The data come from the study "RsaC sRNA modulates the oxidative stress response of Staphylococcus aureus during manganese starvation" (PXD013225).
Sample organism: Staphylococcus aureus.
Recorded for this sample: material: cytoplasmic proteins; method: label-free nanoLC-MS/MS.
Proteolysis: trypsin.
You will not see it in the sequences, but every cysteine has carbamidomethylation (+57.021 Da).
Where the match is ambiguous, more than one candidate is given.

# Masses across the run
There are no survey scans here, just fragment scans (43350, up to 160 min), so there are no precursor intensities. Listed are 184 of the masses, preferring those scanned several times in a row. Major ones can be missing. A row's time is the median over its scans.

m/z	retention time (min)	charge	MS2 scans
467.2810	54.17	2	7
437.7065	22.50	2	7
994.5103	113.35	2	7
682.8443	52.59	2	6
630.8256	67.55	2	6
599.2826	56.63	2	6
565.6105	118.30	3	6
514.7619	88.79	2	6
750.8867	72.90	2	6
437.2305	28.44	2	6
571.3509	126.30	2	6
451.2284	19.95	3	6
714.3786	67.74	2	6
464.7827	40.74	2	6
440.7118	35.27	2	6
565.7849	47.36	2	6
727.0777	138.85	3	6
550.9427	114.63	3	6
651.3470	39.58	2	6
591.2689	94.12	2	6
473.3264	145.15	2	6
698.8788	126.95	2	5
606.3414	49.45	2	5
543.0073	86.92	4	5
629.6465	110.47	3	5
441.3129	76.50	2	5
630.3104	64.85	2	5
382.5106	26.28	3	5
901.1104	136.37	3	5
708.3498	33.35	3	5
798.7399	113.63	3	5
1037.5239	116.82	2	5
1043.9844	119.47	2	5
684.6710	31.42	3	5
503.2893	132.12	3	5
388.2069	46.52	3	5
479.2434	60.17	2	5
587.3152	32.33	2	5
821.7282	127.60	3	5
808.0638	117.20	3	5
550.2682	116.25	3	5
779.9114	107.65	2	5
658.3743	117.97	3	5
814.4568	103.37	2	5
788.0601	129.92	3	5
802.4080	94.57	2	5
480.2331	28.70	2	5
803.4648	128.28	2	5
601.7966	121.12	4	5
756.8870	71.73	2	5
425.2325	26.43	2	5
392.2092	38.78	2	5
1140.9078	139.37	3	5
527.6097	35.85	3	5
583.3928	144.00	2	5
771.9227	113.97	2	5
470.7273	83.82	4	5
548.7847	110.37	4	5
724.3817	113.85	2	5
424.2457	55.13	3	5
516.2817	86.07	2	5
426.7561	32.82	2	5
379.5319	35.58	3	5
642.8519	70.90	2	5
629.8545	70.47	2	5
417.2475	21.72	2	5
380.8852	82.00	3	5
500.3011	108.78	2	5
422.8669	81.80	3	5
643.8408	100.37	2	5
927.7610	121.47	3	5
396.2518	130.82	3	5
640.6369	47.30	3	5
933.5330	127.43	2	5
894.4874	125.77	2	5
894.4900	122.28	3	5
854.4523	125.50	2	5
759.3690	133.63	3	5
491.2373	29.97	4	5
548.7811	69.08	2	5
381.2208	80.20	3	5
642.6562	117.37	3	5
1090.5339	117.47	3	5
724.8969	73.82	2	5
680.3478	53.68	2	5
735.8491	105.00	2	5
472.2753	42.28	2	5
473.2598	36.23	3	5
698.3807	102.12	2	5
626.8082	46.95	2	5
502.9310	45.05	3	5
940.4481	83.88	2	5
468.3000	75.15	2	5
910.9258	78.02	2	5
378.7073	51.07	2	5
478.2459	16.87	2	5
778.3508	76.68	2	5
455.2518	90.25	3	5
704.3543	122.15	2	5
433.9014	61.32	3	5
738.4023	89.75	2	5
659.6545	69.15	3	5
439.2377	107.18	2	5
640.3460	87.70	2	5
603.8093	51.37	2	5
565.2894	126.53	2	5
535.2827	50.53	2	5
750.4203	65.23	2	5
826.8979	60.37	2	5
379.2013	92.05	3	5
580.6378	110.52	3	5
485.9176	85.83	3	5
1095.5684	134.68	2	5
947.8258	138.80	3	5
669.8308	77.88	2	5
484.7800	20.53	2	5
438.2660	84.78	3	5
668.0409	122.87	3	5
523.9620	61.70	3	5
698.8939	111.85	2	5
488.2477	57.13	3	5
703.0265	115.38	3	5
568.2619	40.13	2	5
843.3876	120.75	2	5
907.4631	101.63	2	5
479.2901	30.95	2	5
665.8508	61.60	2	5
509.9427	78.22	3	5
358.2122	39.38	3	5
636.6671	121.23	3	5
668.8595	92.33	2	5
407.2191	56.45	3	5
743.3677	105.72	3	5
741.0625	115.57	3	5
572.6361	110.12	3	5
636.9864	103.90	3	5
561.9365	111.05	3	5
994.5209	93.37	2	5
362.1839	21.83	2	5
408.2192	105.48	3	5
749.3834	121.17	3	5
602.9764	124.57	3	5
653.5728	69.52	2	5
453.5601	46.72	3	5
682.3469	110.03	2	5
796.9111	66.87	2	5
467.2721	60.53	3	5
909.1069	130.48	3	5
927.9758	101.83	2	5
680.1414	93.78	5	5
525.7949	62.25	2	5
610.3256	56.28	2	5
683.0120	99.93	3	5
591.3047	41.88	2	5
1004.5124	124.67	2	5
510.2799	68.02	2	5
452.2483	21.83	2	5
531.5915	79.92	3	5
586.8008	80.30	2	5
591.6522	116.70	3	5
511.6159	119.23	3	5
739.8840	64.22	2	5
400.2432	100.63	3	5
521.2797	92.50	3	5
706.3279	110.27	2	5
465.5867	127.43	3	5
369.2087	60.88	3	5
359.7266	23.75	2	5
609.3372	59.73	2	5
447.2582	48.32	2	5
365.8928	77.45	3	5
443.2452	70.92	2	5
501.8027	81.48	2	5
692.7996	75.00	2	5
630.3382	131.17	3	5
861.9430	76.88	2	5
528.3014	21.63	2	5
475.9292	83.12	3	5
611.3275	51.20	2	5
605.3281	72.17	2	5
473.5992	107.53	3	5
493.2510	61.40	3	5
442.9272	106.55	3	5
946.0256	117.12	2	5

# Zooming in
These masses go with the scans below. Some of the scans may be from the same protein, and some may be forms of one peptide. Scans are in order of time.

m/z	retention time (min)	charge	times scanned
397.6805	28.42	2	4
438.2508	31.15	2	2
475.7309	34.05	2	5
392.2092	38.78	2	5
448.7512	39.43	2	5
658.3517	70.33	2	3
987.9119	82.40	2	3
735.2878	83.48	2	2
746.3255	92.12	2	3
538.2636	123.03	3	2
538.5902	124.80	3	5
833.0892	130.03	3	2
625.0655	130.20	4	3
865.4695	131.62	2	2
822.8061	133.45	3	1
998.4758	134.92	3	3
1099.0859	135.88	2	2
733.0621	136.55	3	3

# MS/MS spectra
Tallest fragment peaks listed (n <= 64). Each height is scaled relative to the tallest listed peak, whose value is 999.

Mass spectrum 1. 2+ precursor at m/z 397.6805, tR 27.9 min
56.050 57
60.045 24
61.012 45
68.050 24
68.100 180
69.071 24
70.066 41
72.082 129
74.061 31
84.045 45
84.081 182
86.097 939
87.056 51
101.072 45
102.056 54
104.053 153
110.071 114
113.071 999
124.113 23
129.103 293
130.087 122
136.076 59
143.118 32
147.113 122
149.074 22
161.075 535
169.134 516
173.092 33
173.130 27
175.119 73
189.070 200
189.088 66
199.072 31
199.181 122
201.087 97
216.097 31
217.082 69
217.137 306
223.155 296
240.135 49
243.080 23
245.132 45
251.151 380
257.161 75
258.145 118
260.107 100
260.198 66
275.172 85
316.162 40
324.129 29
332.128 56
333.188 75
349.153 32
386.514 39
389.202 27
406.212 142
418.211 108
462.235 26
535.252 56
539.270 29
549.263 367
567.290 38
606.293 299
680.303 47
Leading candidate: GMAEMQK
How sure: 99%
Protein: Pyridoxal 5'-phosphate synthase subunit PdxS (pdxS, P60797)
Peak annotations:
56.050 57 ?
60.045 24 ?
61.012 45 ?
68.050 24 ?
68.100 180 ?
69.071 24 ?
70.066 41 ?
72.082 129 ?
74.061 31 ?
84.045 45 immonium E-H2O
84.081 182 immonium K-NH3
86.097 939 ?
87.056 51 ?
101.072 45 immonium Q
102.056 54 immonium E
104.053 153 immonium M
110.071 114 ?
113.071 999 ?
124.113 23 ?
129.103 293 y1-H2O
130.087 122 y1-NH3
136.076 59 ?
143.118 32 ?
147.113 122 y1
149.074 22 ?
161.075 535 a2
169.134 516 ?
173.092 33 ?
173.130 27 ?
175.119 73 ?
189.070 200 b2
189.088 66 ?
199.072 31 ?
199.181 122 ?
201.087 97 ?
216.097 31 ?
217.082 69 ?
217.137 306 ?
223.155 296 ?
240.135 49 ?
243.080 23 ?
245.132 45 ?
251.151 380 ?
257.161 75 y2-H2O
258.145 118 y2-NH3
260.107 100 b3
260.198 66 ?
275.172 85 y2
316.162 40 ?
324.129 29 ?
332.128 56 int(MAE)
333.188 75 ?
349.153 32 ?
386.514 39 ?
389.202 27 ?
406.212 142 y3
418.211 108 ?
462.235 26 ?
535.252 56 y4
539.270 29 ?
549.263 367 ?
567.290 38 ?
606.293 299 y5
680.303 47 ?

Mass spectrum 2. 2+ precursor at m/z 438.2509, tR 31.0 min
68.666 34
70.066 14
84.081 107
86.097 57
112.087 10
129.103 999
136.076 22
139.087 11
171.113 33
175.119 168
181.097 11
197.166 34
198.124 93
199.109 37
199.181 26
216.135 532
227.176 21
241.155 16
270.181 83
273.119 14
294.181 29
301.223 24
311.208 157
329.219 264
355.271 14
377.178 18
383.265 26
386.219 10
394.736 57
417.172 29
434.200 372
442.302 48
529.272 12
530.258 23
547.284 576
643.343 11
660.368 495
Leading candidate: SKIIGSDR
How sure: 99%
Protein: Pyridoxal 5'-phosphate synthase subunit PdxS (pdxS, P60797)
Peak annotations:
68.666 34 ?
70.066 14 ?
84.081 107 immonium K-NH3
86.097 57 immonium L/I
112.087 10 immonium R-NH3
129.103 999 ?
136.076 22 ?
139.087 11 ?
171.113 33 int(IG)
175.119 168 y1
181.097 11 ?
197.166 34 ?
198.124 93 b2-H2O
199.109 37 b2-NH3
199.181 26 int(II-CO)
216.135 532 b2
227.176 21 int(II)
241.155 16 ?
270.181 83 ?
273.119 14 y2-NH3
294.181 29 ?
301.223 24 a3
311.208 157 b3-H2O
329.219 264 b3
355.271 14 int(KII)
377.178 18 y3
383.265 26 ?
386.219 10 y7-NH3 2+
394.736 57 y7 2+
417.172 29 y4-NH3
434.200 372 y4
442.302 48 b4
529.272 12 y5-H2O
530.258 23 y5-NH3
547.284 576 y5
643.343 11 y6-NH3
660.368 495 y6

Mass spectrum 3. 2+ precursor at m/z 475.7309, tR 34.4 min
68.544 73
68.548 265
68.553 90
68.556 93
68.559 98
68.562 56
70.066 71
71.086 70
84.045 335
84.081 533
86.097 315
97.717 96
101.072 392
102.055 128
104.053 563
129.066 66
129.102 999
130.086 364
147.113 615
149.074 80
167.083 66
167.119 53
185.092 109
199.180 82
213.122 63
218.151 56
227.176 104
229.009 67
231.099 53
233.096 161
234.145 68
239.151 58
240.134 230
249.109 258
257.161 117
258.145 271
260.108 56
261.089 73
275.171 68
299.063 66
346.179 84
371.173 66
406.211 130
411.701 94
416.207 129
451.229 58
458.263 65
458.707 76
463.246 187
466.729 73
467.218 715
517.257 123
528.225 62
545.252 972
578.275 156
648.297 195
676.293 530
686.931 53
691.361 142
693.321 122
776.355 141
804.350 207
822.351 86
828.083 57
Compared with scan 1, the neutral mass is about 156.10 Da heavier. Recurring here: that scan's y1, y2 and y3. Shifted by that mass: scan 1's b3 to 416.207 (b4 here).
Leading candidate: RGMAEMQK
How sure: 99%
Protein: Pyridoxal 5'-phosphate synthase subunit PdxS (pdxS, P60797)
Peak annotations:
68.544 73 ?
68.548 265 ?
68.553 90 ?
68.556 93 ?
68.559 98 ?
68.562 56 ?
70.066 71 ?
71.086 70 ?
84.045 335 immonium E-H2O
84.081 533 immonium K-NH3
86.097 315 ?
97.717 96 ?
101.072 392 immonium Q
102.055 128 immonium E
104.053 563 immonium M
129.066 66 ?
129.102 999 y1-H2O
130.086 364 y1-NH3
147.113 615 y1
149.074 80 ?
167.083 66 ?
167.119 53 ?
185.092 109 ?
199.180 82 ?
213.122 63 ?
218.151 56 ?
227.176 104 ?
229.009 67 ?
231.099 53 ?
233.096 161 int(EM-CO)
234.145 68 ?
239.151 58 ?
240.134 230 ?
249.109 258 ?
257.161 117 y2-H2O
258.145 271 y2-NH3
260.108 56 int(MQ)
261.089 73 int(EM)
275.171 68 y2
299.063 66 ?
346.179 84 ?
371.173 66 ?
406.211 130 y3
411.701 94 ?
416.207 129 b4
451.229 58 ?
458.263 65 ?
458.707 76 ?
463.246 187 ?
466.729 73 parent-H2O 2+
467.218 715 parent-NH3 2+
517.257 123 a5
528.225 62 b5-NH3
545.252 972 b5
578.275 156 ?
648.297 195 a6
676.293 530 b6
686.931 53 ?
691.361 142 ?
693.321 122 ?
776.355 141 a7
804.350 207 b7
822.351 86 ?
828.083 57 ?

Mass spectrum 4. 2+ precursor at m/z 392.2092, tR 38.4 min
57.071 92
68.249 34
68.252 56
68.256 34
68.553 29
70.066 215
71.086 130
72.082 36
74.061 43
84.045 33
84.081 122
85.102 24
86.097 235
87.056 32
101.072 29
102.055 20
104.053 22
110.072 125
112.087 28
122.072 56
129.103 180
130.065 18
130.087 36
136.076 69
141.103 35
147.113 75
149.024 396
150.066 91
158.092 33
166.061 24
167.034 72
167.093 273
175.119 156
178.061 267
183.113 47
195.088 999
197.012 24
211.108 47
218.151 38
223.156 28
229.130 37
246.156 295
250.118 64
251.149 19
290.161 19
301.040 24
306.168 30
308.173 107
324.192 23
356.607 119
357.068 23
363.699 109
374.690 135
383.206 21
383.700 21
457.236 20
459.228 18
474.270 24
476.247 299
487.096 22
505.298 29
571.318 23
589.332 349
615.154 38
Leading candidate: GHITEAR
How sure: 98%
Protein: Pyridoxal 5'-phosphate synthase subunit PdxS (pdxS, P60797)
Peak annotations:
57.071 92 ?
68.249 34 ?
68.252 56 ?
68.256 34 ?
68.553 29 ?
70.066 215 ?
71.086 130 ?
72.082 36 ?
74.061 43 immonium T
84.045 33 immonium E-H2O
84.081 122 ?
85.102 24 ?
86.097 235 immonium L/I
87.056 32 ?
101.072 29 ?
102.055 20 immonium E
104.053 22 ?
110.072 125 immonium H
112.087 28 immonium R-NH3
122.072 56 ?
129.103 180 ?
130.065 18 ?
130.087 36 ?
136.076 69 ?
141.103 35 ?
147.113 75 ?
149.024 396 ?
150.066 91 ?
158.092 33 y1-NH3
166.061 24 ?
167.034 72 ?
167.093 273 a2
175.119 156 y1
178.061 267 ?
183.113 47 ?
195.088 999 b2
197.012 24 ?
211.108 47 ?
218.151 38 ?
223.156 28 int(HI-CO)
229.130 37 y2-NH3
246.156 295 y2
250.118 64 ?
251.149 19 int(HI)
290.161 19 b3-H2O
301.040 24 ?
306.168 30 ?
308.173 107 b3
324.192 23 ?
356.607 119 ?
357.068 23 ?
363.699 109 y6 2+
374.690 135 ?
383.206 21 parent-H2O 2+
383.700 21 parent-NH3 2+
457.236 20 ?
459.228 18 ?
474.270 24 ?
476.247 299 y4
487.096 22 ?
505.298 29 ?
571.318 23 y5-H2O
589.332 349 y5
615.154 38 ?

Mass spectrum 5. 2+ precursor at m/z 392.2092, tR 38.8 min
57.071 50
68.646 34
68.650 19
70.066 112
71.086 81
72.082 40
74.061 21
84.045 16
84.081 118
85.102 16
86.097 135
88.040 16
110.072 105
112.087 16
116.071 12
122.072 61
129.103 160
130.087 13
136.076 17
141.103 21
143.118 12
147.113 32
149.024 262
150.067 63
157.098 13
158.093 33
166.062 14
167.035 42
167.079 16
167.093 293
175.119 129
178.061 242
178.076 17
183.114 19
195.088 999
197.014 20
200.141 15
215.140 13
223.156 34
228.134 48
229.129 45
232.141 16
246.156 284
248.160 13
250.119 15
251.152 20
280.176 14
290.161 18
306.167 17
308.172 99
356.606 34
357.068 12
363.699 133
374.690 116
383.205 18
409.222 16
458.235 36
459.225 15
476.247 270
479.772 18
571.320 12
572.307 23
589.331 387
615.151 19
The same precursor as scan 4 and at about the same time. The peaks in common include that scan's b2, b3, y1, y2, y4, y5 and y6 2+.
Leading candidate: GHITEAR
How sure: 99%
Protein: Pyridoxal 5'-phosphate synthase subunit PdxS (pdxS, P60797)
Peak annotations:
57.071 50 ?
68.646 34 ?
68.650 19 ?
70.066 112 ?
71.086 81 ?
72.082 40 ?
74.061 21 immonium T
84.045 16 immonium E-H2O
84.081 118 ?
85.102 16 ?
86.097 135 immonium L/I
88.040 16 ?
110.072 105 immonium H
112.087 16 immonium R-NH3
116.071 12 ?
122.072 61 ?
129.103 160 ?
130.087 13 ?
136.076 17 ?
141.103 21 ?
143.118 12 ?
147.113 32 ?
149.024 262 ?
150.067 63 ?
157.098 13 ?
158.093 33 y1-NH3
166.062 14 ?
167.035 42 ?
167.079 16 ?
167.093 293 a2
175.119 129 y1
178.061 242 ?
178.076 17 ?
183.114 19 ?
195.088 999 b2
197.014 20 ?
200.141 15 ?
215.140 13 int(IT)
223.156 34 int(HI-CO)
228.134 48 ?
229.129 45 y2-NH3
232.141 16 ?
246.156 284 y2
248.160 13 ?
250.119 15 ?
251.152 20 int(HI)
280.176 14 a3
290.161 18 b3-H2O
306.167 17 ?
308.172 99 b3
356.606 34 ?
357.068 12 ?
363.699 133 y6 2+
374.690 116 ?
383.205 18 parent-H2O 2+
409.222 16 b4
458.235 36 y4-H2O
459.225 15 y4-NH3
476.247 270 y4
479.772 18 ?
571.320 12 y5-H2O
572.307 23 y5-NH3
589.331 387 y5
615.151 19 ?

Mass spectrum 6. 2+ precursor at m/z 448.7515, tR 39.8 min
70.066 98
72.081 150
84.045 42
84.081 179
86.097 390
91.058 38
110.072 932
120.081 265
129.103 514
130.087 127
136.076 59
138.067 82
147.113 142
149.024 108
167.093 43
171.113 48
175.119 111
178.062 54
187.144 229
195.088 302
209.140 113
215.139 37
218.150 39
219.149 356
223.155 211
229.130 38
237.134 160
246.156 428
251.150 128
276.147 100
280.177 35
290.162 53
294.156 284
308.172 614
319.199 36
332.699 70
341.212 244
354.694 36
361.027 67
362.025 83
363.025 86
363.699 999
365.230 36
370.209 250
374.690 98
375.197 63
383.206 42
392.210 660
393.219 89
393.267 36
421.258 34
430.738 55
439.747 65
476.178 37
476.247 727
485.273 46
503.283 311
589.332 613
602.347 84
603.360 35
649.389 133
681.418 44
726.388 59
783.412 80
Relative to scan 4, the neutral mass is about 113.08 Da heavier. Shared peaks include that scan's y1, y2, y4, y5 and y6 2+. Shifted by that mass: scan 4's b2 to 308.172 (b3 here), b3 to 421.258 (b4 here).
Leading candidate: IGHITEAR
How sure: 99%
Protein: Pyridoxal 5'-phosphate synthase subunit PdxS (pdxS, P60797)
Peak annotations:
70.066 98 ?
72.081 150 ?
84.045 42 immonium E-H2O
84.081 179 ?
86.097 390 immonium L/I
91.058 38 ?
110.072 932 immonium H
120.081 265 ?
129.103 514 ?
130.087 127 ?
136.076 59 ?
138.067 82 ?
147.113 142 ?
149.024 108 ?
167.093 43 int(GH-CO)
171.113 48 b2
175.119 111 y1
178.062 54 ?
187.144 229 int(IT-CO)
195.088 302 int(GH)
209.140 113 ?
215.139 37 int(IT)
218.150 39 ?
219.149 356 ?
223.155 211 int(HI-CO)
229.130 38 y2-NH3
237.134 160 ?
246.156 428 y2
251.150 128 int(HI)
276.147 100 ?
280.177 35 a3
290.162 53 b3-H2O
294.156 284 ?
308.172 614 b3
319.199 36 ?
332.699 70 ?
341.212 244 ?
354.694 36 y6-H2O 2+
361.027 67 ?
362.025 83 ?
363.025 86 ?
363.699 999 y6 2+
365.230 36 ?
370.209 250 ?
374.690 98 ?
375.197 63 y3
383.206 42 y7-H2O 2+
392.210 660 y7 2+
393.219 89 ?
393.267 36 ?
421.258 34 b4
430.738 55 ?
439.747 65 parent-H2O 2+
476.178 37 ?
476.247 727 y4
485.273 46 ?
503.283 311 ?
589.332 613 y5
602.347 84 ?
603.360 35 ?
649.389 133 ?
681.418 44 ?
726.388 59 y6
783.412 80 y7

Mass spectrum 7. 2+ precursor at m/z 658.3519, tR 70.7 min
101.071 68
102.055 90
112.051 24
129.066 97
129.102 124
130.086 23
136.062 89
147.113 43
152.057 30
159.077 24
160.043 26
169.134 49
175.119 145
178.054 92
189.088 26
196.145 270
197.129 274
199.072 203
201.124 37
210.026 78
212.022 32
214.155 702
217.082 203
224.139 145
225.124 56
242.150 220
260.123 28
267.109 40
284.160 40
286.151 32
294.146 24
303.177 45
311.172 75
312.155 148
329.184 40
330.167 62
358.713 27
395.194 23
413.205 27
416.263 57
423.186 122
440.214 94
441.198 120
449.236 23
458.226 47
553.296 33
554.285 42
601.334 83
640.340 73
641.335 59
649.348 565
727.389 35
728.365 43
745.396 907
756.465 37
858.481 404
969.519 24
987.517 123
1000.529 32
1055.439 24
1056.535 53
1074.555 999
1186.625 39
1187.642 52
Leading candidate: QISELSGGQLQR
How sure: 99%
Protein: Manganese ABC transporter, ATP-binding protein SitB (sitB, A0A8G2I1M5)
Peak annotations:
101.071 68 a1
102.055 90 immonium E
112.051 24 ?
129.066 97 ?
129.102 124 ?
130.086 23 ?
136.062 89 ?
147.113 43 ?
152.057 30 ?
159.077 24 ?
160.043 26 ?
169.134 49 ?
175.119 145 y1
178.054 92 ?
189.088 26 int(SE-CO)
196.145 270 ?
197.129 274 ?
199.072 203 int(SE-H2O)
201.124 37 int(IS)
210.026 78 ?
212.022 32 ?
214.155 702 a2
217.082 203 int(SE)
224.139 145 b2-H2O
225.124 56 b2-NH3
242.150 220 b2
260.123 28 ?
267.109 40 ?
284.160 40 ?
286.151 32 y2-NH3
294.146 24 ?
303.177 45 y2
311.172 75 b3-H2O
312.155 148 b3-NH3
329.184 40 b3
330.167 62 int(ISE)
358.713 27 ?
395.194 23 ?
413.205 27 ?
416.263 57 y3
423.186 122 ?
440.214 94 b4-H2O
441.198 120 b4-NH3
449.236 23 ?
458.226 47 b4
553.296 33 b5-H2O
554.285 42 b5-NH3
601.334 83 ?
640.340 73 ?
641.335 59 y6-NH3
649.348 565 parent-H2O 2+
727.389 35 y7-H2O
728.365 43 y7-NH3
745.396 907 y7
756.465 37 ?
858.481 404 y8
969.519 24 y9-H2O
987.517 123 y9
1000.529 32 ?
1055.439 24 ?
1056.535 53 y10-H2O
1074.555 999 y10
1186.625 39 ?
1187.642 52 y11

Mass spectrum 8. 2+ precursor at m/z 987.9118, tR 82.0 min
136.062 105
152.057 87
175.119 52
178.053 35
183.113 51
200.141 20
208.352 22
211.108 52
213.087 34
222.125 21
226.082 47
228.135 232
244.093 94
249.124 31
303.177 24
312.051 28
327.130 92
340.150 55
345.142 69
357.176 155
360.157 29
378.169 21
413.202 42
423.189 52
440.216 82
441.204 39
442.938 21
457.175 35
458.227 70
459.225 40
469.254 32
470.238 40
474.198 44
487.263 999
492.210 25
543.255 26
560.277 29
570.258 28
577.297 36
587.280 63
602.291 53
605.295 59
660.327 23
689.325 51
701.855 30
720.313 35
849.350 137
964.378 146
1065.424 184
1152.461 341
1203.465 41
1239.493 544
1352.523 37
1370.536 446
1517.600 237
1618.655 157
Leading candidate: LNETFMSSTDCSDPSQR
How sure: 99%
Protein: Manganese ABC transporter, ATP-binding protein SitB (sitB, A0A8G2I1M5)
Peak annotations:
136.062 105 ?
152.057 87 ?
175.119 52 y1
178.053 35 ?
183.113 51 ?
200.141 20 a2
208.352 22 ?
211.108 52 b2-NH3
213.087 34 int(DP)
222.125 21 ?
226.082 47 int(NE-H2O)
228.135 232 b2
244.093 94 int(NE)
249.124 31 int(TF)
303.177 24 y2
312.051 28 ?
327.130 92 int(NET-H2O)
340.150 55 b3-NH3
345.142 69 int(NET)
357.176 155 b3
360.157 29 int(ETF-H2O)
378.169 21 int(ETF)
413.202 42 ?
423.189 52 ?
440.216 82 b4-H2O
441.204 39 b4-NH3
442.938 21 ?
457.175 35 ?
458.227 70 b4
459.225 40 ?
469.254 32 y4-H2O
470.238 40 y4-NH3
474.198 44 ?
487.263 999 y4
492.210 25 int(NETF)
543.255 26 ?
560.277 29 ?
570.258 28 ?
577.297 36 a5
587.280 63 b5-H2O
602.291 53 y5
605.295 59 b5
660.327 23 ?
689.325 51 y6
701.855 30 ?
720.313 35 ?
849.350 137 y7
964.378 146 y8
1065.424 184 y9
1152.461 341 y10
1203.465 41 ?
1239.493 544 y11
1352.523 37 y12-H2O
1370.536 446 y12
1517.600 237 y13
1618.655 157 y14

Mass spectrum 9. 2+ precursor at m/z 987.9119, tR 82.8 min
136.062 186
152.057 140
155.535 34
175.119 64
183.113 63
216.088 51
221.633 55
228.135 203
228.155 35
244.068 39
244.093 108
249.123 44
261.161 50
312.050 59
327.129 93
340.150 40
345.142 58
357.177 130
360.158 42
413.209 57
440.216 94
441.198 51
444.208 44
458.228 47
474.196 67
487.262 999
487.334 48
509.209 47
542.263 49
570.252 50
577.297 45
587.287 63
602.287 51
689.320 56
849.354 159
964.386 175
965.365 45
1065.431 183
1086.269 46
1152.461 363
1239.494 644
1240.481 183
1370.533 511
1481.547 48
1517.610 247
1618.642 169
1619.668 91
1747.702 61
Same precursor as scan 8. Recurring here: scan 8's y7, y8, y9, y10, y11, y12, y13 and y14.
Leading candidate: LNETFMSSTDCSDPSQR
How sure: 99%
Protein: Manganese ABC transporter, ATP-binding protein SitB (sitB, A0A8G2I1M5)
Peak annotations:
136.062 186 ?
152.057 140 ?
155.535 34 ?
175.119 64 y1
183.113 63 ?
216.088 51 ?
221.633 55 ?
228.135 203 b2
228.155 35 ?
244.068 39 ?
244.093 108 int(NE)
249.123 44 int(TF)
261.161 50 ?
312.050 59 ?
327.129 93 int(NET-H2O)
340.150 40 b3-NH3
345.142 58 int(NET)
357.177 130 b3
360.158 42 ?
413.209 57 ?
440.216 94 b4-H2O
441.198 51 b4-NH3
444.208 44 ?
458.228 47 b4
474.196 67 ?
487.262 999 y4
487.334 48 ?
509.209 47 int(ETFM)
542.263 49 ?
570.252 50 ?
577.297 45 ?
587.287 63 b5-H2O
602.287 51 y5
689.320 56 y6
849.354 159 y7
964.386 175 y8
965.365 45 ?
1065.431 183 y9
1086.269 46 ?
1152.461 363 y10
1239.494 644 y11
1240.481 183 ?
1370.533 511 y12
1481.547 48 ?
1517.610 247 y13
1618.642 169 y14
1619.668 91 ?
1747.702 61 y15

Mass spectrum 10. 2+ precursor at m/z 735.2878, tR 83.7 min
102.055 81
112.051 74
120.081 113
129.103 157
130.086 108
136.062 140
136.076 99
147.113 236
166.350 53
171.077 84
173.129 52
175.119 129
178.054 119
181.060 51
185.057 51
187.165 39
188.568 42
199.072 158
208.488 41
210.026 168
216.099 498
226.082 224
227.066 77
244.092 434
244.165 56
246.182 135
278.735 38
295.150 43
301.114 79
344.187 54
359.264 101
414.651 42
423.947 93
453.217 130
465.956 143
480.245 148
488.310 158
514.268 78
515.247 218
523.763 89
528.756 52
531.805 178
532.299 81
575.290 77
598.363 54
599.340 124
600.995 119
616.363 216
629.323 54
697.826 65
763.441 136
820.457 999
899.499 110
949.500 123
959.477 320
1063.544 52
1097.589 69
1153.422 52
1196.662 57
Leading candidate: unidentified

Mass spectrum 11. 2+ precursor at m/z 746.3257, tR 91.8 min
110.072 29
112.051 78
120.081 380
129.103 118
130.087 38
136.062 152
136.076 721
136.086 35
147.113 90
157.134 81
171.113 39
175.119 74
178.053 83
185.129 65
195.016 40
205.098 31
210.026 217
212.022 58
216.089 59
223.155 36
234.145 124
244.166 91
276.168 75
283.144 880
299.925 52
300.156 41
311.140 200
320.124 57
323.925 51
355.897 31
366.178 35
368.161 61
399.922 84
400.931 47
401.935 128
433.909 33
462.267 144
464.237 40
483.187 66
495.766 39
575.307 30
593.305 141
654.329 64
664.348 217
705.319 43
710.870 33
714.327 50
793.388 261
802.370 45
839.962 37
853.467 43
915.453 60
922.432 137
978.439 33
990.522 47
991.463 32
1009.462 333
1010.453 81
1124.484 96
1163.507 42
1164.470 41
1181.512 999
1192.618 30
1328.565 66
Leading candidate: YFGDSEEAMSVTR
How sure: 99%
Protein: Manganese ABC transporter, ATP-binding protein SitB (sitB, A0A8G2I1M5)
Peak annotations:
110.072 29 ?
112.051 78 ?
120.081 380 immonium F
129.103 118 ?
130.087 38 ?
136.062 152 ?
136.076 721 immonium Y
136.086 35 ?
147.113 90 ?
157.134 81 ?
171.113 39 ?
175.119 74 y1
178.053 83 ?
185.129 65 ?
195.016 40 ?
205.098 31 int(FG)
210.026 217 ?
212.022 58 ?
216.089 59 ?
223.155 36 ?
234.145 124 ?
244.166 91 ?
276.168 75 y2
283.144 880 a2
299.925 52 ?
300.156 41 ?
311.140 200 b2
320.124 57 int(FGD)
323.925 51 ?
355.897 31 ?
366.178 35 ?
368.161 61 b3
399.922 84 ?
400.931 47 ?
401.935 128 ?
433.909 33 ?
462.267 144 y4
464.237 40 ?
483.187 66 b4
495.766 39 ?
575.307 30 ?
593.305 141 y5
654.329 64 ?
664.348 217 y6
705.319 43 ?
710.870 33 ?
714.327 50 ?
793.388 261 y7
802.370 45 ?
839.962 37 ?
853.467 43 ?
915.453 60 ?
922.432 137 y8
978.439 33 ?
990.522 47 ?
991.463 32 ?
1009.462 333 y9
1010.453 81 ?
1124.484 96 y10
1163.507 42 y11-H2O
1164.470 41 ?
1181.512 999 y11
1192.618 30 ?
1328.565 66 ?

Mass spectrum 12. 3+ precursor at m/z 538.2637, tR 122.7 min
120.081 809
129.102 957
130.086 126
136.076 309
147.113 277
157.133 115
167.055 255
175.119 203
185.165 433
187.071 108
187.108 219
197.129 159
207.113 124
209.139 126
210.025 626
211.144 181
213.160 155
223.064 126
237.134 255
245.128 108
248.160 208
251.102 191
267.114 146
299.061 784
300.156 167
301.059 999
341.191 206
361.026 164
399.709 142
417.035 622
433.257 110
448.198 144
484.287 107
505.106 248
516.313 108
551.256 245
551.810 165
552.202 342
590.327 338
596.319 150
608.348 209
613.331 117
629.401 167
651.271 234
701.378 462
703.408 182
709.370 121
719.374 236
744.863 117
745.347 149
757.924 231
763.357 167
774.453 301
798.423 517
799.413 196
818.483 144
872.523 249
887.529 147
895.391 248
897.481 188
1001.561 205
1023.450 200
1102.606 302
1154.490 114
Leading candidate: KNQFTVPFVCGCR
How sure: 90%
Protein: a variant or close relative of Pyridoxal 5'-phosphate synthase subunit PdxS (pdxS, P60797)
Peak annotations:
120.081 809 immonium F
129.102 957 ?
130.086 126 ?
136.076 309 ?
147.113 277 ?
157.133 115 ?
167.055 255 ?
175.119 203 y1
185.165 433 ?
187.071 108 ?
187.108 219 ?
197.129 159 ?
207.113 124 ?
209.139 126 ?
210.025 626 ?
211.144 181 ?
213.160 155 ?
223.064 126 ?
237.134 255 ?
245.128 108 ?
248.160 208 ?
251.102 191 ?
267.114 146 ?
299.061 784 ?
300.156 167 ?
301.059 999 ?
341.191 206 ?
361.026 164 ?
399.709 142 b7-NH3 2+
417.035 622 ?
433.257 110 ?
448.198 144 y7 2+
484.287 107 ?
505.106 248 ?
516.313 108 ?
551.256 245 ?
551.810 165 ?
552.202 342 y4
590.327 338 ?
596.319 150 ?
608.348 209 ?
613.331 117 ?
629.401 167 ?
651.271 234 y5
701.378 462 ?
703.408 182 ?
709.370 121 ?
719.374 236 ?
744.863 117 ?
745.347 149 ?
757.924 231 ?
763.357 167 ?
774.453 301 ?
798.423 517 ?
799.413 196 ?
818.483 144 ?
872.523 249 ?
887.529 147 ?
895.391 248 y7
897.481 188 ?
1001.561 205 ?
1023.450 200 ?
1102.606 302 ?
1154.490 114 ?
Probably co-isolated: VLGEITEDKLEIVR (3+, m/z 538.64): 213.160 [b2], 516.313 [y4], 629.401 [y5], 872.523 [y7], 1001.561 [y8], 1102.606 [y9]

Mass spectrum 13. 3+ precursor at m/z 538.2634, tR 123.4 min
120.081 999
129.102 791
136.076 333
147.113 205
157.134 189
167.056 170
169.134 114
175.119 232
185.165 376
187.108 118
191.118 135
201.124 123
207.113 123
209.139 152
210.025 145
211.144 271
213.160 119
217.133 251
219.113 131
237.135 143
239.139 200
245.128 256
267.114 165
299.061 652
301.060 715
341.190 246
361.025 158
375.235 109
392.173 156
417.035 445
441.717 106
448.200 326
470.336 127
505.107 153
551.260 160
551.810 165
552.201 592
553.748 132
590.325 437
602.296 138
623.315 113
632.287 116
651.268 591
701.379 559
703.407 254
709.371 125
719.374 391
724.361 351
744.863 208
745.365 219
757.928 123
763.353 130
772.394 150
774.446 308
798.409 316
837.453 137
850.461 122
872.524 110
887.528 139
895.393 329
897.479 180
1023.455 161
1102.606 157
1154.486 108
Same precursor as scan 12. Shared peaks include that scan's y1, y4, y5, y7 and y7 2+.
Leading candidate: KNQFTVPFVCGCR
How sure: 90%
Protein: a variant or close relative of Pyridoxal 5'-phosphate synthase subunit PdxS (pdxS, P60797)
Peak annotations:
120.081 999 immonium F
129.102 791 ?
136.076 333 ?
147.113 205 ?
157.134 189 ?
167.056 170 ?
169.134 114 ?
175.119 232 y1
185.165 376 ?
187.108 118 ?
191.118 135 ?
201.124 123 ?
207.113 123 ?
209.139 152 ?
210.025 145 ?
211.144 271 ?
213.160 119 ?
217.133 251 ?
219.113 131 ?
237.135 143 ?
239.139 200 ?
245.128 256 ?
267.114 165 ?
299.061 652 ?
301.060 715 ?
341.190 246 ?
361.025 158 ?
375.235 109 ?
392.173 156 y3
417.035 445 ?
441.717 106 ?
448.200 326 y7 2+
470.336 127 ?
505.107 153 ?
551.260 160 ?
551.810 165 ?
552.201 592 y4
553.748 132 ?
590.325 437 ?
602.296 138 b5-NH3
623.315 113 ?
632.287 116 ?
651.268 591 y5
701.379 559 ?
703.407 254 ?
709.371 125 ?
719.374 391 ?
724.361 351 ?
744.863 208 ?
745.365 219 ?
757.928 123 ?
763.353 130 ?
772.394 150 ?
774.446 308 ?
798.409 316 b7-NH3
837.453 137 ?
850.461 122 ?
872.524 110 ?
887.528 139 ?
895.393 329 y7
897.479 180 ?
1023.455 161 ?
1102.606 157 ?
1154.486 108 ?

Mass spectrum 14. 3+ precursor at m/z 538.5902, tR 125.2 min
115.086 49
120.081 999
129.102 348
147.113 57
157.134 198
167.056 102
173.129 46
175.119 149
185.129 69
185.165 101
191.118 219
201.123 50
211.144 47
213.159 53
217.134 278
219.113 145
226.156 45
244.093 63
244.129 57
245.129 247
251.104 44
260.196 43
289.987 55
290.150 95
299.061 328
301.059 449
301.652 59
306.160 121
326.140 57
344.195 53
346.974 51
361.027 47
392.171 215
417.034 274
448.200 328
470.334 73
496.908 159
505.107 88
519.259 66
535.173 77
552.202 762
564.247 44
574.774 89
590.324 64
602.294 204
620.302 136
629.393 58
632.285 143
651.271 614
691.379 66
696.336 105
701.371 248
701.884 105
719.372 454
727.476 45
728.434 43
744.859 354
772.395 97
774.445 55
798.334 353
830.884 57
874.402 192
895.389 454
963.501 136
Leading candidate: KDQFTVPFVCGCR
How sure: 99%
Protein: Pyridoxal 5'-phosphate synthase subunit PdxS (pdxS, P60797)
Peak annotations:
115.086 49 ?
120.081 999 immonium F
129.102 348 ?
147.113 57 ?
157.134 198 ?
167.056 102 ?
173.129 46 int(TV-CO)
175.119 149 y1
185.129 69 ?
185.165 101 ?
191.118 219 ?
201.123 50 int(TV)
211.144 47 ?
213.159 53 ?
217.134 278 int(PF-CO)
219.113 145 ?
226.156 45 ?
244.093 63 int(DQ)
244.129 57 b2
245.129 247 int(PF)
251.104 44 ?
260.196 43 ?
289.987 55 ?
290.150 95 ?
299.061 328 ?
301.059 449 ?
301.652 59 b5-H2O 2+
306.160 121 ?
326.140 57 y5 2+
344.195 53 a3
346.974 51 ?
361.027 47 ?
392.171 215 y3
417.034 274 ?
448.200 328 y7 2+
470.334 73 ?
496.908 159 ?
505.107 88 ?
519.259 66 b4
535.173 77 y4-NH3
552.202 762 y4
564.247 44 ?
574.774 89 ?
590.324 64 ?
602.294 204 b5-H2O
620.302 136 b5
629.393 58 ?
632.285 143 ?
651.271 614 y5
691.379 66 a6
696.336 105 ?
701.371 248 ?
701.884 105 ?
719.372 454 b6
727.476 45 ?
728.434 43 ?
744.859 354 ?
772.395 97 ?
774.445 55 ?
798.334 353 y6
830.884 57 ?
874.402 192 ?
895.389 454 y7
963.501 136 b8

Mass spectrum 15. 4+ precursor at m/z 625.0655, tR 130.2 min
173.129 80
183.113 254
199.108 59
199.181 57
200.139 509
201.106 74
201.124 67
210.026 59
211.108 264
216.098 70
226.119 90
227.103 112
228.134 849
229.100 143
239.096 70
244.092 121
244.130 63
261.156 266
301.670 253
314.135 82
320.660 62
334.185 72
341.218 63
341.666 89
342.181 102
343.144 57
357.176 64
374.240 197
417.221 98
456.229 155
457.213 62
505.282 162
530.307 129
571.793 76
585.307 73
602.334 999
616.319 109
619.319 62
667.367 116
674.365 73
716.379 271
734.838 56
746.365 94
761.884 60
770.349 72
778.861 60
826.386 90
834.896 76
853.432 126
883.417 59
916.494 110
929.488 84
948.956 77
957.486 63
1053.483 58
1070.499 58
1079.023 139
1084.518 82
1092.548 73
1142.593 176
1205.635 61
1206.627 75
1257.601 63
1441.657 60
Leading candidate: ININEYDIHKDPESLNPMINK
How sure: 99%
Protein: AAA family ATPase (dak, Q0H0H0)
Peak annotations:
173.129 80 int(SL-CO)
183.113 254 int(SL-H2O)
199.108 59 int(PE-CO)
199.181 57 ?
200.139 509 a2
201.106 74 int(PM-CO)
201.124 67 int(SL)
210.026 59 ?
211.108 264 b2-NH3
216.098 70 int(NE-CO)
226.119 90 ?
227.103 112 int(PE)
228.134 849 b2
229.100 143 int(PM)
239.096 70 ?
244.092 121 int(NE)
244.130 63 y2-NH3
261.156 266 y2
301.670 253 y5 2+
314.135 82 int(PES)
320.660 62 ?
334.185 72 ?
341.218 63 b3
341.666 89 ?
342.181 102 ?
343.144 57 int(NPM)
357.176 64 int(INE)
374.240 197 y3
417.221 98 ?
456.229 155 int(LNPM)
457.213 62 ?
505.282 162 y4
530.307 129 ?
571.793 76 y10 2+
585.307 73 y5-NH3
602.334 999 y5
616.319 109 ?
619.319 62 ?
667.367 116 ?
674.365 73 ?
716.379 271 y6
734.838 56 ?
746.365 94 b19 3+
761.884 60 y13 2+
770.349 72 ?
778.861 60 ?
826.386 90 b14-NH3 2+
834.896 76 b14 2+
853.432 126 ?
883.417 59 ?
916.494 110 y8
929.488 84 ?
948.956 77 y16-NH3 2+
957.486 63 y16 2+
1053.483 58 ?
1070.499 58 y18-NH3 2+
1079.023 139 y18 2+
1084.518 82 ?
1092.548 73 ?
1142.593 176 y10
1205.635 61 ?
1206.627 75 ?
1257.601 63 y11
1441.657 60 ?

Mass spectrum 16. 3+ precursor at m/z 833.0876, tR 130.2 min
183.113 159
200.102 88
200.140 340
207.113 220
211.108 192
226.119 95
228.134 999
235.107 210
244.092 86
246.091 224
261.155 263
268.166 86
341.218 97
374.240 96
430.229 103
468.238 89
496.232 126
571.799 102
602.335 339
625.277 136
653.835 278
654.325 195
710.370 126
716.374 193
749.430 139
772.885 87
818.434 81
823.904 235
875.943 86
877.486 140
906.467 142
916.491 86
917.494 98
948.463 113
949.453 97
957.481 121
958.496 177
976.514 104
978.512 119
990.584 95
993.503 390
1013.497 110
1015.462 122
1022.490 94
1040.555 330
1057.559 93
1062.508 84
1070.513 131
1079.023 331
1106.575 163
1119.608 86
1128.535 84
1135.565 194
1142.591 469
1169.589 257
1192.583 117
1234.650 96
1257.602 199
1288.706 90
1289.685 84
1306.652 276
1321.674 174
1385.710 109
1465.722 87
Same neutral mass as scan 15, in a different charge state and at about the same time. The peaks in common include that scan's y5, y6, y8, y10, y10 2+, y11, y16 2+ and y18 2+.
Leading candidate: ININEYDIHKDPESLNPMINK
How sure: 99%
Protein: AAA family ATPase (dak, Q0H0H0)
Peak annotations:
183.113 159 ?
200.102 88 ?
200.140 340 a2
207.113 220 ?
211.108 192 b2-NH3
226.119 95 ?
228.134 999 b2
235.107 210 ?
244.092 86 int(NE)
246.091 224 ?
261.155 263 y2
268.166 86 ?
341.218 97 b3
374.240 96 y3
430.229 103 ?
468.238 89 ?
496.232 126 ?
571.799 102 y10 2+
602.335 339 y5
625.277 136 ?
653.835 278 ?
654.325 195 ?
710.370 126 ?
716.374 193 y6
749.430 139 ?
772.885 87 ?
818.434 81 y14 2+
823.904 235 ?
875.943 86 y15 2+
877.486 140 ?
906.467 142 ?
916.491 86 y8
917.494 98 y8 13C
948.463 113 b16 2+
949.453 97 ?
957.481 121 y16 2+
958.496 177 ?
976.514 104 ?
978.512 119 ?
990.584 95 ?
993.503 390 ?
1013.497 110 y17-NH3 2+
1015.462 122 ?
1022.490 94 ?
1040.555 330 ?
1057.559 93 ?
1062.508 84 b18 2+
1070.513 131 y18-NH3 2+
1079.023 331 y18 2+
1106.575 163 ?
1119.608 86 ?
1128.535 84 ?
1135.565 194 y19 2+
1142.591 469 y10
1169.589 257 ?
1192.583 117 y20 2+
1234.650 96 ?
1257.602 199 y11
1288.706 90 ?
1289.685 84 ?
1306.652 276 ?
1321.674 174 ?
1385.710 109 y12
1465.722 87 ?

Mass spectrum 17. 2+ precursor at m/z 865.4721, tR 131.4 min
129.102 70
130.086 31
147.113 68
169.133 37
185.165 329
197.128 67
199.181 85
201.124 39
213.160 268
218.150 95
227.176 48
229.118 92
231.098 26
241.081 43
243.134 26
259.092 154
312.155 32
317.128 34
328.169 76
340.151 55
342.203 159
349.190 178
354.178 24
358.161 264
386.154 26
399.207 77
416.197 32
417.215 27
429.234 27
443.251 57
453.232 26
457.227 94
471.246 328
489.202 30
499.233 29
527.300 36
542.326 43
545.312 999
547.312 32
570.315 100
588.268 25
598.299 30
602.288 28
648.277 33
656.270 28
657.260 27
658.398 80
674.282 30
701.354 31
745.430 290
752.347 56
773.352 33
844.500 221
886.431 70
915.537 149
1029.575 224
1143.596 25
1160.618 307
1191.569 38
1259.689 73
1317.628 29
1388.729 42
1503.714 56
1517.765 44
Leading candidate: IVEEVMNAVSIPVMAK
How sure: 90%
Protein: Pyridoxal 5'-phosphate synthase subunit PdxS (pdxS, P60797)
Peak annotations:
129.102 70 y1-H2O
130.086 31 y1-NH3
147.113 68 y1
169.133 37 int(PV-CO)
185.165 329 a2
197.128 67 int(PV)
199.181 85 ?
201.124 39 y2-NH3
213.160 268 b2
218.150 95 y2
227.176 48 ?
229.118 92 int(VE)
231.098 26 int(EE-CO)
241.081 43 int(EE-H2O)
243.134 26 ?
259.092 154 int(EE)
312.155 32 ?
317.128 34 int(MNA)
328.169 76 int(PVM)
340.151 55 int(VEE-H2O)
342.203 159 b3
349.190 178 y3
354.178 24 ?
358.161 264 int(VEE)
386.154 26 ?
399.207 77 int(PVMA)
416.197 32 int(VMNA)
417.215 27 ?
429.234 27 ?
443.251 57 a4
453.232 26 b4-H2O
457.227 94 int(VEEV)
471.246 328 b4
489.202 30 int(EEVM)
499.233 29 ?
527.300 36 ?
542.326 43 ?
545.312 999 y5
547.312 32 ?
570.315 100 b5
588.268 25 ?
598.299 30 ?
602.288 28 ?
648.277 33 ?
656.270 28 ?
657.260 27 ?
658.398 80 y6
674.282 30 ?
701.354 31 b6
745.430 290 y7
752.347 56 ?
773.352 33 ?
844.500 221 y8
886.431 70 b8
915.537 149 y9
1029.575 224 y10
1143.596 25 y11-NH3
1160.618 307 y11
1191.569 38 ?
1259.689 73 y12
1317.628 29 ?
1388.729 42 y13
1503.714 56 ?
1517.765 44 y14

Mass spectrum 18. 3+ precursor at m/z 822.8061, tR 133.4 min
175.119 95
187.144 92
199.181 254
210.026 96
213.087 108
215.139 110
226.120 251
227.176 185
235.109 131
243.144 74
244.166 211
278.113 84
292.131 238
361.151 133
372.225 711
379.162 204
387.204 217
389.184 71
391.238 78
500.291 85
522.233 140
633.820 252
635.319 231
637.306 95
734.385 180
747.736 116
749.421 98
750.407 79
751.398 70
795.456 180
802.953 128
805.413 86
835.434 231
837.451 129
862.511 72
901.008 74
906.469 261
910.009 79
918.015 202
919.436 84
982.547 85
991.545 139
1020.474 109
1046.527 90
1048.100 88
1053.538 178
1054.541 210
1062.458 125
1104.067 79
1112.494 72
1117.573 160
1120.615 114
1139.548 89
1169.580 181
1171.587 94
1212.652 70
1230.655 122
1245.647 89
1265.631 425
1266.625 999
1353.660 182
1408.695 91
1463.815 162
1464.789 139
Leading candidate: LLYNKPIQQQLQHITYIPQK
How sure: 90%
Protein: Manganese ABC transporter, ATP-binding protein SitB (sitB, A0A8G2I1M5)
Peak annotations:
175.119 95 ?
187.144 92 ?
199.181 254 a2
210.026 96 ?
213.087 108 ?
215.139 110 ?
226.120 251 ?
227.176 185 b2
235.109 131 ?
243.144 74 ?
244.166 211 ?
278.113 84 ?
292.131 238 ?
361.151 133 ?
372.225 711 y3
379.162 204 ?
387.204 217 ?
389.184 71 ?
391.238 78 ?
500.291 85 y8 2+
522.233 140 ?
633.820 252 ?
635.319 231 ?
637.306 95 ?
734.385 180 ?
747.736 116 ?
749.421 98 y6
750.407 79 ?
751.398 70 ?
795.456 180 ?
802.953 128 b13 2+
805.413 86 ?
835.434 231 ?
837.451 129 ?
862.511 72 y7
901.008 74 b15-H2O 2+
906.469 261 ?
910.009 79 b15 2+
918.015 202 y15 2+
919.436 84 ?
982.547 85 y8-NH3
991.545 139 b16 2+
1020.474 109 ?
1046.527 90 ?
1048.100 88 b17 2+
1053.538 178 ?
1054.541 210 ?
1062.458 125 ?
1104.067 79 ?
1112.494 72 ?
1117.573 160 ?
1120.615 114 y18 2+
1139.548 89 ?
1169.580 181 ?
1171.587 94 ?
1212.652 70 ?
1230.655 122 ?
1245.647 89 ?
1265.631 425 ?
1266.625 999 ?
1353.660 182 ?
1408.695 91 ?
1463.815 162 ?
1464.789 139 ?

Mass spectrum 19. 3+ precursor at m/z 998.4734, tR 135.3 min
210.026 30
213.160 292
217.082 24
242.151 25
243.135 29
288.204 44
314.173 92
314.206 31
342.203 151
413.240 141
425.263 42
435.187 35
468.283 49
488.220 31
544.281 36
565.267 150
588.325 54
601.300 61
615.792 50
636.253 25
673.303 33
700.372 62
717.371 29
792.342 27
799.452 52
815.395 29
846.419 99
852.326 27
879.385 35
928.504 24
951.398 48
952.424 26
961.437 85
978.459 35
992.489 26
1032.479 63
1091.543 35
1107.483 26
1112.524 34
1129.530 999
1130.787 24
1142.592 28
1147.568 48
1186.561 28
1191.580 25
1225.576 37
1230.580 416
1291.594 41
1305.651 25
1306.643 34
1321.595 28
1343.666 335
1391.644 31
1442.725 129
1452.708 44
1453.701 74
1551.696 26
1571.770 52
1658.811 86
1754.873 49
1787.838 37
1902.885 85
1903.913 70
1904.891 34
Leading candidate: VLEAMGVDYIDESEVLTPADEEYHLR
How sure: 99%
Protein: Pyridoxal 5'-phosphate synthase subunit PdxS (pdxS, P60797)
Peak annotations:
210.026 30 ?
213.160 292 b2
217.082 24 int(ES)
242.151 25 ?
243.135 29 int(LE)
288.204 44 y2
314.173 92 int(LEA)
314.206 31 a3
342.203 151 b3
413.240 141 b4
425.263 42 y3
435.187 35 int(GVDY)
468.283 49 ?
488.220 31 ?
544.281 36 b5
565.267 150 y9 2+
588.325 54 y4
601.300 61 b6
615.792 50 y10 2+
636.253 25 ?
673.303 33 ?
700.372 62 b7
717.371 29 y5
792.342 27 ?
799.452 52 ?
815.395 29 b8
846.419 99 y6
852.326 27 ?
879.385 35 ?
928.504 24 ?
951.398 48 ?
952.424 26 ?
961.437 85 y7
978.459 35 b9
992.489 26 parent-H2O 3+
1032.479 63 y8
1091.543 35 b10
1107.483 26 ?
1112.524 34 ?
1129.530 999 y9
1130.787 24 ?
1142.592 28 ?
1147.568 48 ?
1186.561 28 ?
1191.580 25 ?
1225.576 37 y21 2+
1230.580 416 y10
1291.594 41 ?
1305.651 25 ?
1306.643 34 ?
1321.595 28 ?
1343.666 335 y11
1391.644 31 ?
1442.725 129 y12
1452.708 44 ?
1453.701 74 ?
1551.696 26 b14
1571.770 52 y13
1658.811 86 y14
1754.873 49 ?
1787.838 37 y15
1902.885 85 y16
1903.913 70 ?
1904.891 34 ?

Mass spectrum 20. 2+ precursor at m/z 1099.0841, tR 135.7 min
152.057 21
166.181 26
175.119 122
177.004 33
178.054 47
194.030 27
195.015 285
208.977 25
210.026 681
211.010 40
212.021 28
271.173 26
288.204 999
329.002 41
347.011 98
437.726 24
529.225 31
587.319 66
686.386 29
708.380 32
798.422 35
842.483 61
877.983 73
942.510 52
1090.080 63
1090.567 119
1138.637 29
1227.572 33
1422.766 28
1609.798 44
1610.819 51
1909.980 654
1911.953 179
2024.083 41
Leading candidate: IAEEAGAVAVMALERVPSDIR
How sure: 90%
Protein: Pyridoxal 5'-phosphate synthase subunit PdxS (pdxS, P60797)
Peak annotations:
152.057 21 ?
166.181 26 ?
175.119 122 y1
177.004 33 ?
178.054 47 ?
194.030 27 ?
195.015 285 ?
208.977 25 ?
210.026 681 ?
211.010 40 ?
212.021 28 ?
271.173 26 y2-NH3
288.204 999 y2
329.002 41 ?
347.011 98 ?
437.726 24 ?
529.225 31 ?
587.319 66 y5
686.386 29 y6
708.380 32 ?
798.422 35 ?
842.483 61 y7
877.983 73 y17 2+
942.510 52 y18 2+
1090.080 63 parent-H2O 2+
1090.567 119 parent-NH3 2+
1138.637 29 y10-NH3
1227.572 33 ?
1422.766 28 ?
1609.798 44 ?
1610.819 51 ?
1909.980 654 b19
1911.953 179 ?
2024.083 41 ?

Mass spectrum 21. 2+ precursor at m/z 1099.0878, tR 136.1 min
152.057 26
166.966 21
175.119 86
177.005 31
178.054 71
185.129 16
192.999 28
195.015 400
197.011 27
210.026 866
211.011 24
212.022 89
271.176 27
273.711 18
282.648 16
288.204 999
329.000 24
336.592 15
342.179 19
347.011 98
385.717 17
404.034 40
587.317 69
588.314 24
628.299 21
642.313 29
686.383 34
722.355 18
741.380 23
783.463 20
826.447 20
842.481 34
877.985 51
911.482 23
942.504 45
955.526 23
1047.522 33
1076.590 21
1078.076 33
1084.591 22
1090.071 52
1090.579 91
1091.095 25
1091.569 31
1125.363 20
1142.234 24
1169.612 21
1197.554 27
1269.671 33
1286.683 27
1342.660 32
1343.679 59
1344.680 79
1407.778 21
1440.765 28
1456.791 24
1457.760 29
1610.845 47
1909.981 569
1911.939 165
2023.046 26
The same precursor as scan 20 and at about the same time. The peaks in common include that scan's b19, y1, y2, y5, y6, y7, y17 2+ and y18 2+.
Leading candidate: IAEEAGAVAVMALERVPSDIR
How sure: 99%
Protein: Pyridoxal 5'-phosphate synthase subunit PdxS (pdxS, P60797)
Peak annotations:
152.057 26 ?
166.966 21 ?
175.119 86 y1
177.005 31 ?
178.054 71 ?
185.129 16 b2
192.999 28 ?
195.015 400 ?
197.011 27 ?
210.026 866 ?
211.011 24 ?
212.022 89 ?
271.176 27 y2-NH3
273.711 18 ?
282.648 16 ?
288.204 999 y2
329.000 24 ?
336.592 15 ?
342.179 19 ?
347.011 98 ?
385.717 17 ?
404.034 40 ?
587.317 69 y5
588.314 24 ?
628.299 21 ?
642.313 29 b7
686.383 34 y6
722.355 18 ?
741.380 23 b8
783.463 20 ?
826.447 20 ?
842.481 34 y7
877.985 51 y17 2+
911.482 23 b10
942.504 45 y18 2+
955.526 23 ?
1047.522 33 ?
1076.590 21 ?
1078.076 33 ?
1084.591 22 y9
1090.071 52 parent-H2O 2+
1090.579 91 parent-NH3 2+
1091.095 25 ?
1091.569 31 ?
1125.363 20 ?
1142.234 24 ?
1169.612 21 ?
1197.554 27 ?
1269.671 33 y11-NH3
1286.683 27 y11
1342.660 32 ?
1343.679 59 ?
1344.680 79 ?
1407.778 21 ?
1440.765 28 ?
1456.791 24 y13
1457.760 29 ?
1610.845 47 b16
1909.981 569 b19
1911.939 165 ?
2023.046 26 b20

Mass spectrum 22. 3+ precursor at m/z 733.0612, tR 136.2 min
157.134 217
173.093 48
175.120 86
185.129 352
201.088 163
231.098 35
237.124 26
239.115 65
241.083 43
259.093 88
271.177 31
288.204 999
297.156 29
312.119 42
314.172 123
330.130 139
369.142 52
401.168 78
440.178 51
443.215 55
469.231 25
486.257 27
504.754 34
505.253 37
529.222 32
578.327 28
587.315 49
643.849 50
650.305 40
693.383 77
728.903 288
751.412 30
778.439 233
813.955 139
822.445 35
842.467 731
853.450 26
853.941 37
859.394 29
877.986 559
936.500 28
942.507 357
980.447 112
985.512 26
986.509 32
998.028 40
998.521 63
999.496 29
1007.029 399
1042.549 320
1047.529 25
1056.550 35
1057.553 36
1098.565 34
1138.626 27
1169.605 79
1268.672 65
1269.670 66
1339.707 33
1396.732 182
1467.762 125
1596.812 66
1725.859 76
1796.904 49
Same neutral mass as scan 21, at another charge and at about the same time. The peaks in common include scan 21's b2, y1, y2, y5, y17 2+ and y18 2+.
Leading candidate: IAEEAGAVAVMALERVPSDIR
How sure: 99%
Protein: Pyridoxal 5'-phosphate synthase subunit PdxS (pdxS, P60797)
Peak annotations:
157.134 217 a2
173.093 48 int(AE-CO)
175.120 86 y1
185.129 352 b2
201.088 163 int(AE)
231.098 35 int(EE-CO)
237.124 26 y4-NH3 2+
239.115 65 ?
241.083 43 int(EE-H2O)
259.093 88 int(EE)
271.177 31 y2-NH3
288.204 999 y2
297.156 29 ?
312.119 42 int(AEE-H2O)
314.172 123 b3
330.130 139 int(AEE)
369.142 52 ?
401.168 78 int(AEEA)
440.178 51 ?
443.215 55 b4
469.231 25 ?
486.257 27 ?
504.754 34 ?
505.253 37 ?
529.222 32 ?
578.327 28 y10 2+
587.315 49 y5
643.849 50 y11 2+
650.305 40 ?
693.383 77 y12 2+
728.903 288 y13 2+
751.412 30 ?
778.439 233 y14 2+
813.955 139 y15 2+
822.445 35 ?
842.467 731 y16 2+
853.450 26 ?
853.941 37 ?
859.394 29 ?
877.986 559 y17 2+
936.500 28 ?
942.507 357 y18 2+
980.447 112 ?
985.512 26 ?
986.509 32 ?
998.028 40 y19-H2O 2+
998.521 63 y19-NH3 2+
999.496 29 ?
1007.029 399 y19 2+
1042.549 320 y20 2+
1047.529 25 ?
1056.550 35 ?
1057.553 36 ?
1098.565 34 ?
1138.626 27 y10-NH3
1169.605 79 ?
1268.672 65 y11-H2O
1269.670 66 y11-NH3
1339.707 33 ?
1396.732 182 ?
1467.762 125 ?
1596.812 66 ?
1725.859 76 ?
1796.904 49 ?

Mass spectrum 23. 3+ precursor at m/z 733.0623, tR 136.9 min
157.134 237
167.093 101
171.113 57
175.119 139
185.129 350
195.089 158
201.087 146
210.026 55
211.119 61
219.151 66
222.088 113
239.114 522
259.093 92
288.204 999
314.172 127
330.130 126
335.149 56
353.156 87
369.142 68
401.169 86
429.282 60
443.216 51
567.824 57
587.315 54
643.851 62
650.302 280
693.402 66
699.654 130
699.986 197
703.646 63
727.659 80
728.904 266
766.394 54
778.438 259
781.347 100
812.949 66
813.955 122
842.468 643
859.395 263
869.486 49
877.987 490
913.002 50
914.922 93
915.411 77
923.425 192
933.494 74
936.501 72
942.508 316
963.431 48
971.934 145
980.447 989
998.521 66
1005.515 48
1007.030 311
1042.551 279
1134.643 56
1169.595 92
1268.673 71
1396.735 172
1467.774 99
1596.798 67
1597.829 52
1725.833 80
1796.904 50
The same precursor as scan 22. The peaks in common include scan 22's y11 2+, y13 2+, y14 2+, y15 2+, y17 2+, y18 2+, y19 2+ and y20 2+.
Leading candidate: IAEEAGAVAVMALERVPSDIR
How sure: 99%
Protein: Pyridoxal 5'-phosphate synthase subunit PdxS (pdxS, P60797)
Peak annotations:
157.134 237 a2
167.093 101 ?
171.113 57 int(AV)
175.119 139 y1
185.129 350 b2
195.089 158 ?
201.087 146 int(AE)
210.026 55 ?
211.119 61 ?
219.151 66 ?
222.088 113 ?
239.114 522 ?
259.093 92 int(EE)
288.204 999 y2
314.172 127 b3
330.130 126 int(AEE)
335.149 56 ?
353.156 87 ?
369.142 68 ?
401.169 86 int(AEEA)
429.282 60 ?
443.216 51 b4
567.824 57 ?
587.315 54 y5
643.851 62 y11 2+
650.302 280 ?
693.402 66 ?
699.654 130 ?
699.986 197 ?
703.646 63 ?
727.659 80 ?
728.904 266 y13 2+
766.394 54 ?
778.438 259 y14 2+
781.347 100 ?
812.949 66 ?
813.955 122 y15 2+
842.468 643 ?
859.395 263 ?
869.486 49 ?
877.987 490 y17 2+
913.002 50 ?
914.922 93 ?
915.411 77 ?
923.425 192 ?
933.494 74 y18-H2O 2+
936.501 72 ?
942.508 316 y18 2+
963.431 48 ?
971.934 145 ?
980.447 989 ?
998.521 66 y19-NH3 2+
1005.515 48 ?
1007.030 311 y19 2+
1042.551 279 y20 2+
1134.643 56 ?
1169.595 92 ?
1268.673 71 y11-H2O
1396.735 172 ?
1467.774 99 ?
1596.798 67 ?
1597.829 52 ?
1725.833 80 ?
1796.904 50 ?

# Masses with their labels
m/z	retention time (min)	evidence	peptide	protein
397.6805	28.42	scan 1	GMAEMQK	pdxS
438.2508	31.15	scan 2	SKIIGSDR	pdxS
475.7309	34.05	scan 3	RGMAEMQK	pdxS
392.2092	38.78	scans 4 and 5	GHITEAR	pdxS
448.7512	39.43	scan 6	IGHITEAR	pdxS
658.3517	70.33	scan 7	QISELSGGQLQR	sitB
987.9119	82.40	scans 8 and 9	LNETFMSSTDCSDPSQR	sitB
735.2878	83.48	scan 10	unknown	-
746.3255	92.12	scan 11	YFGDSEEAMSVTR	sitB
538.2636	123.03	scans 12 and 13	KNQFTVPFVCGCR	a variant or close relative of pdxS
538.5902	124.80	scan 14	KDQFTVPFVCGCR	pdxS
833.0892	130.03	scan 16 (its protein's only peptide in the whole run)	ININEYDIHKDPESLNPMINK	dak (rests on one peptide)
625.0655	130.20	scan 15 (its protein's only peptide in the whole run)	ININEYDIHKDPESLNPMINK	dak (rests on one peptide)
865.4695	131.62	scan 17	IVEEVMNAVSIPVMAK	pdxS
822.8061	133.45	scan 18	LLYNKPIQQQLQHITYIPQK	sitB
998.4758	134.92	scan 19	VLEAMGVDYIDESEVLTPADEEYHLR	pdxS
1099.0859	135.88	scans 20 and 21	IAEEAGAVAVMALERVPSDIR	pdxS
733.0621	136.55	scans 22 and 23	IAEEAGAVAVMALERVPSDIR	pdxS

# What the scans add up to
- Scans 1, 2, 3, 4, 5, 6, 12, 13, 14, 17, 19, 20, 21, 22 and 23: 10 peptides of Pyridoxal 5'-phosphate synthase subunit PdxS (pdxS, P60797) or of its close relatives.
- Scans 7, 8, 9, 11 and 18: 4 peptides of Manganese ABC transporter, ATP-binding protein SitB (sitB, A0A8G2I1M5). These scans cover residues 59-78, 131-142 and 213-242 of its 247 residues.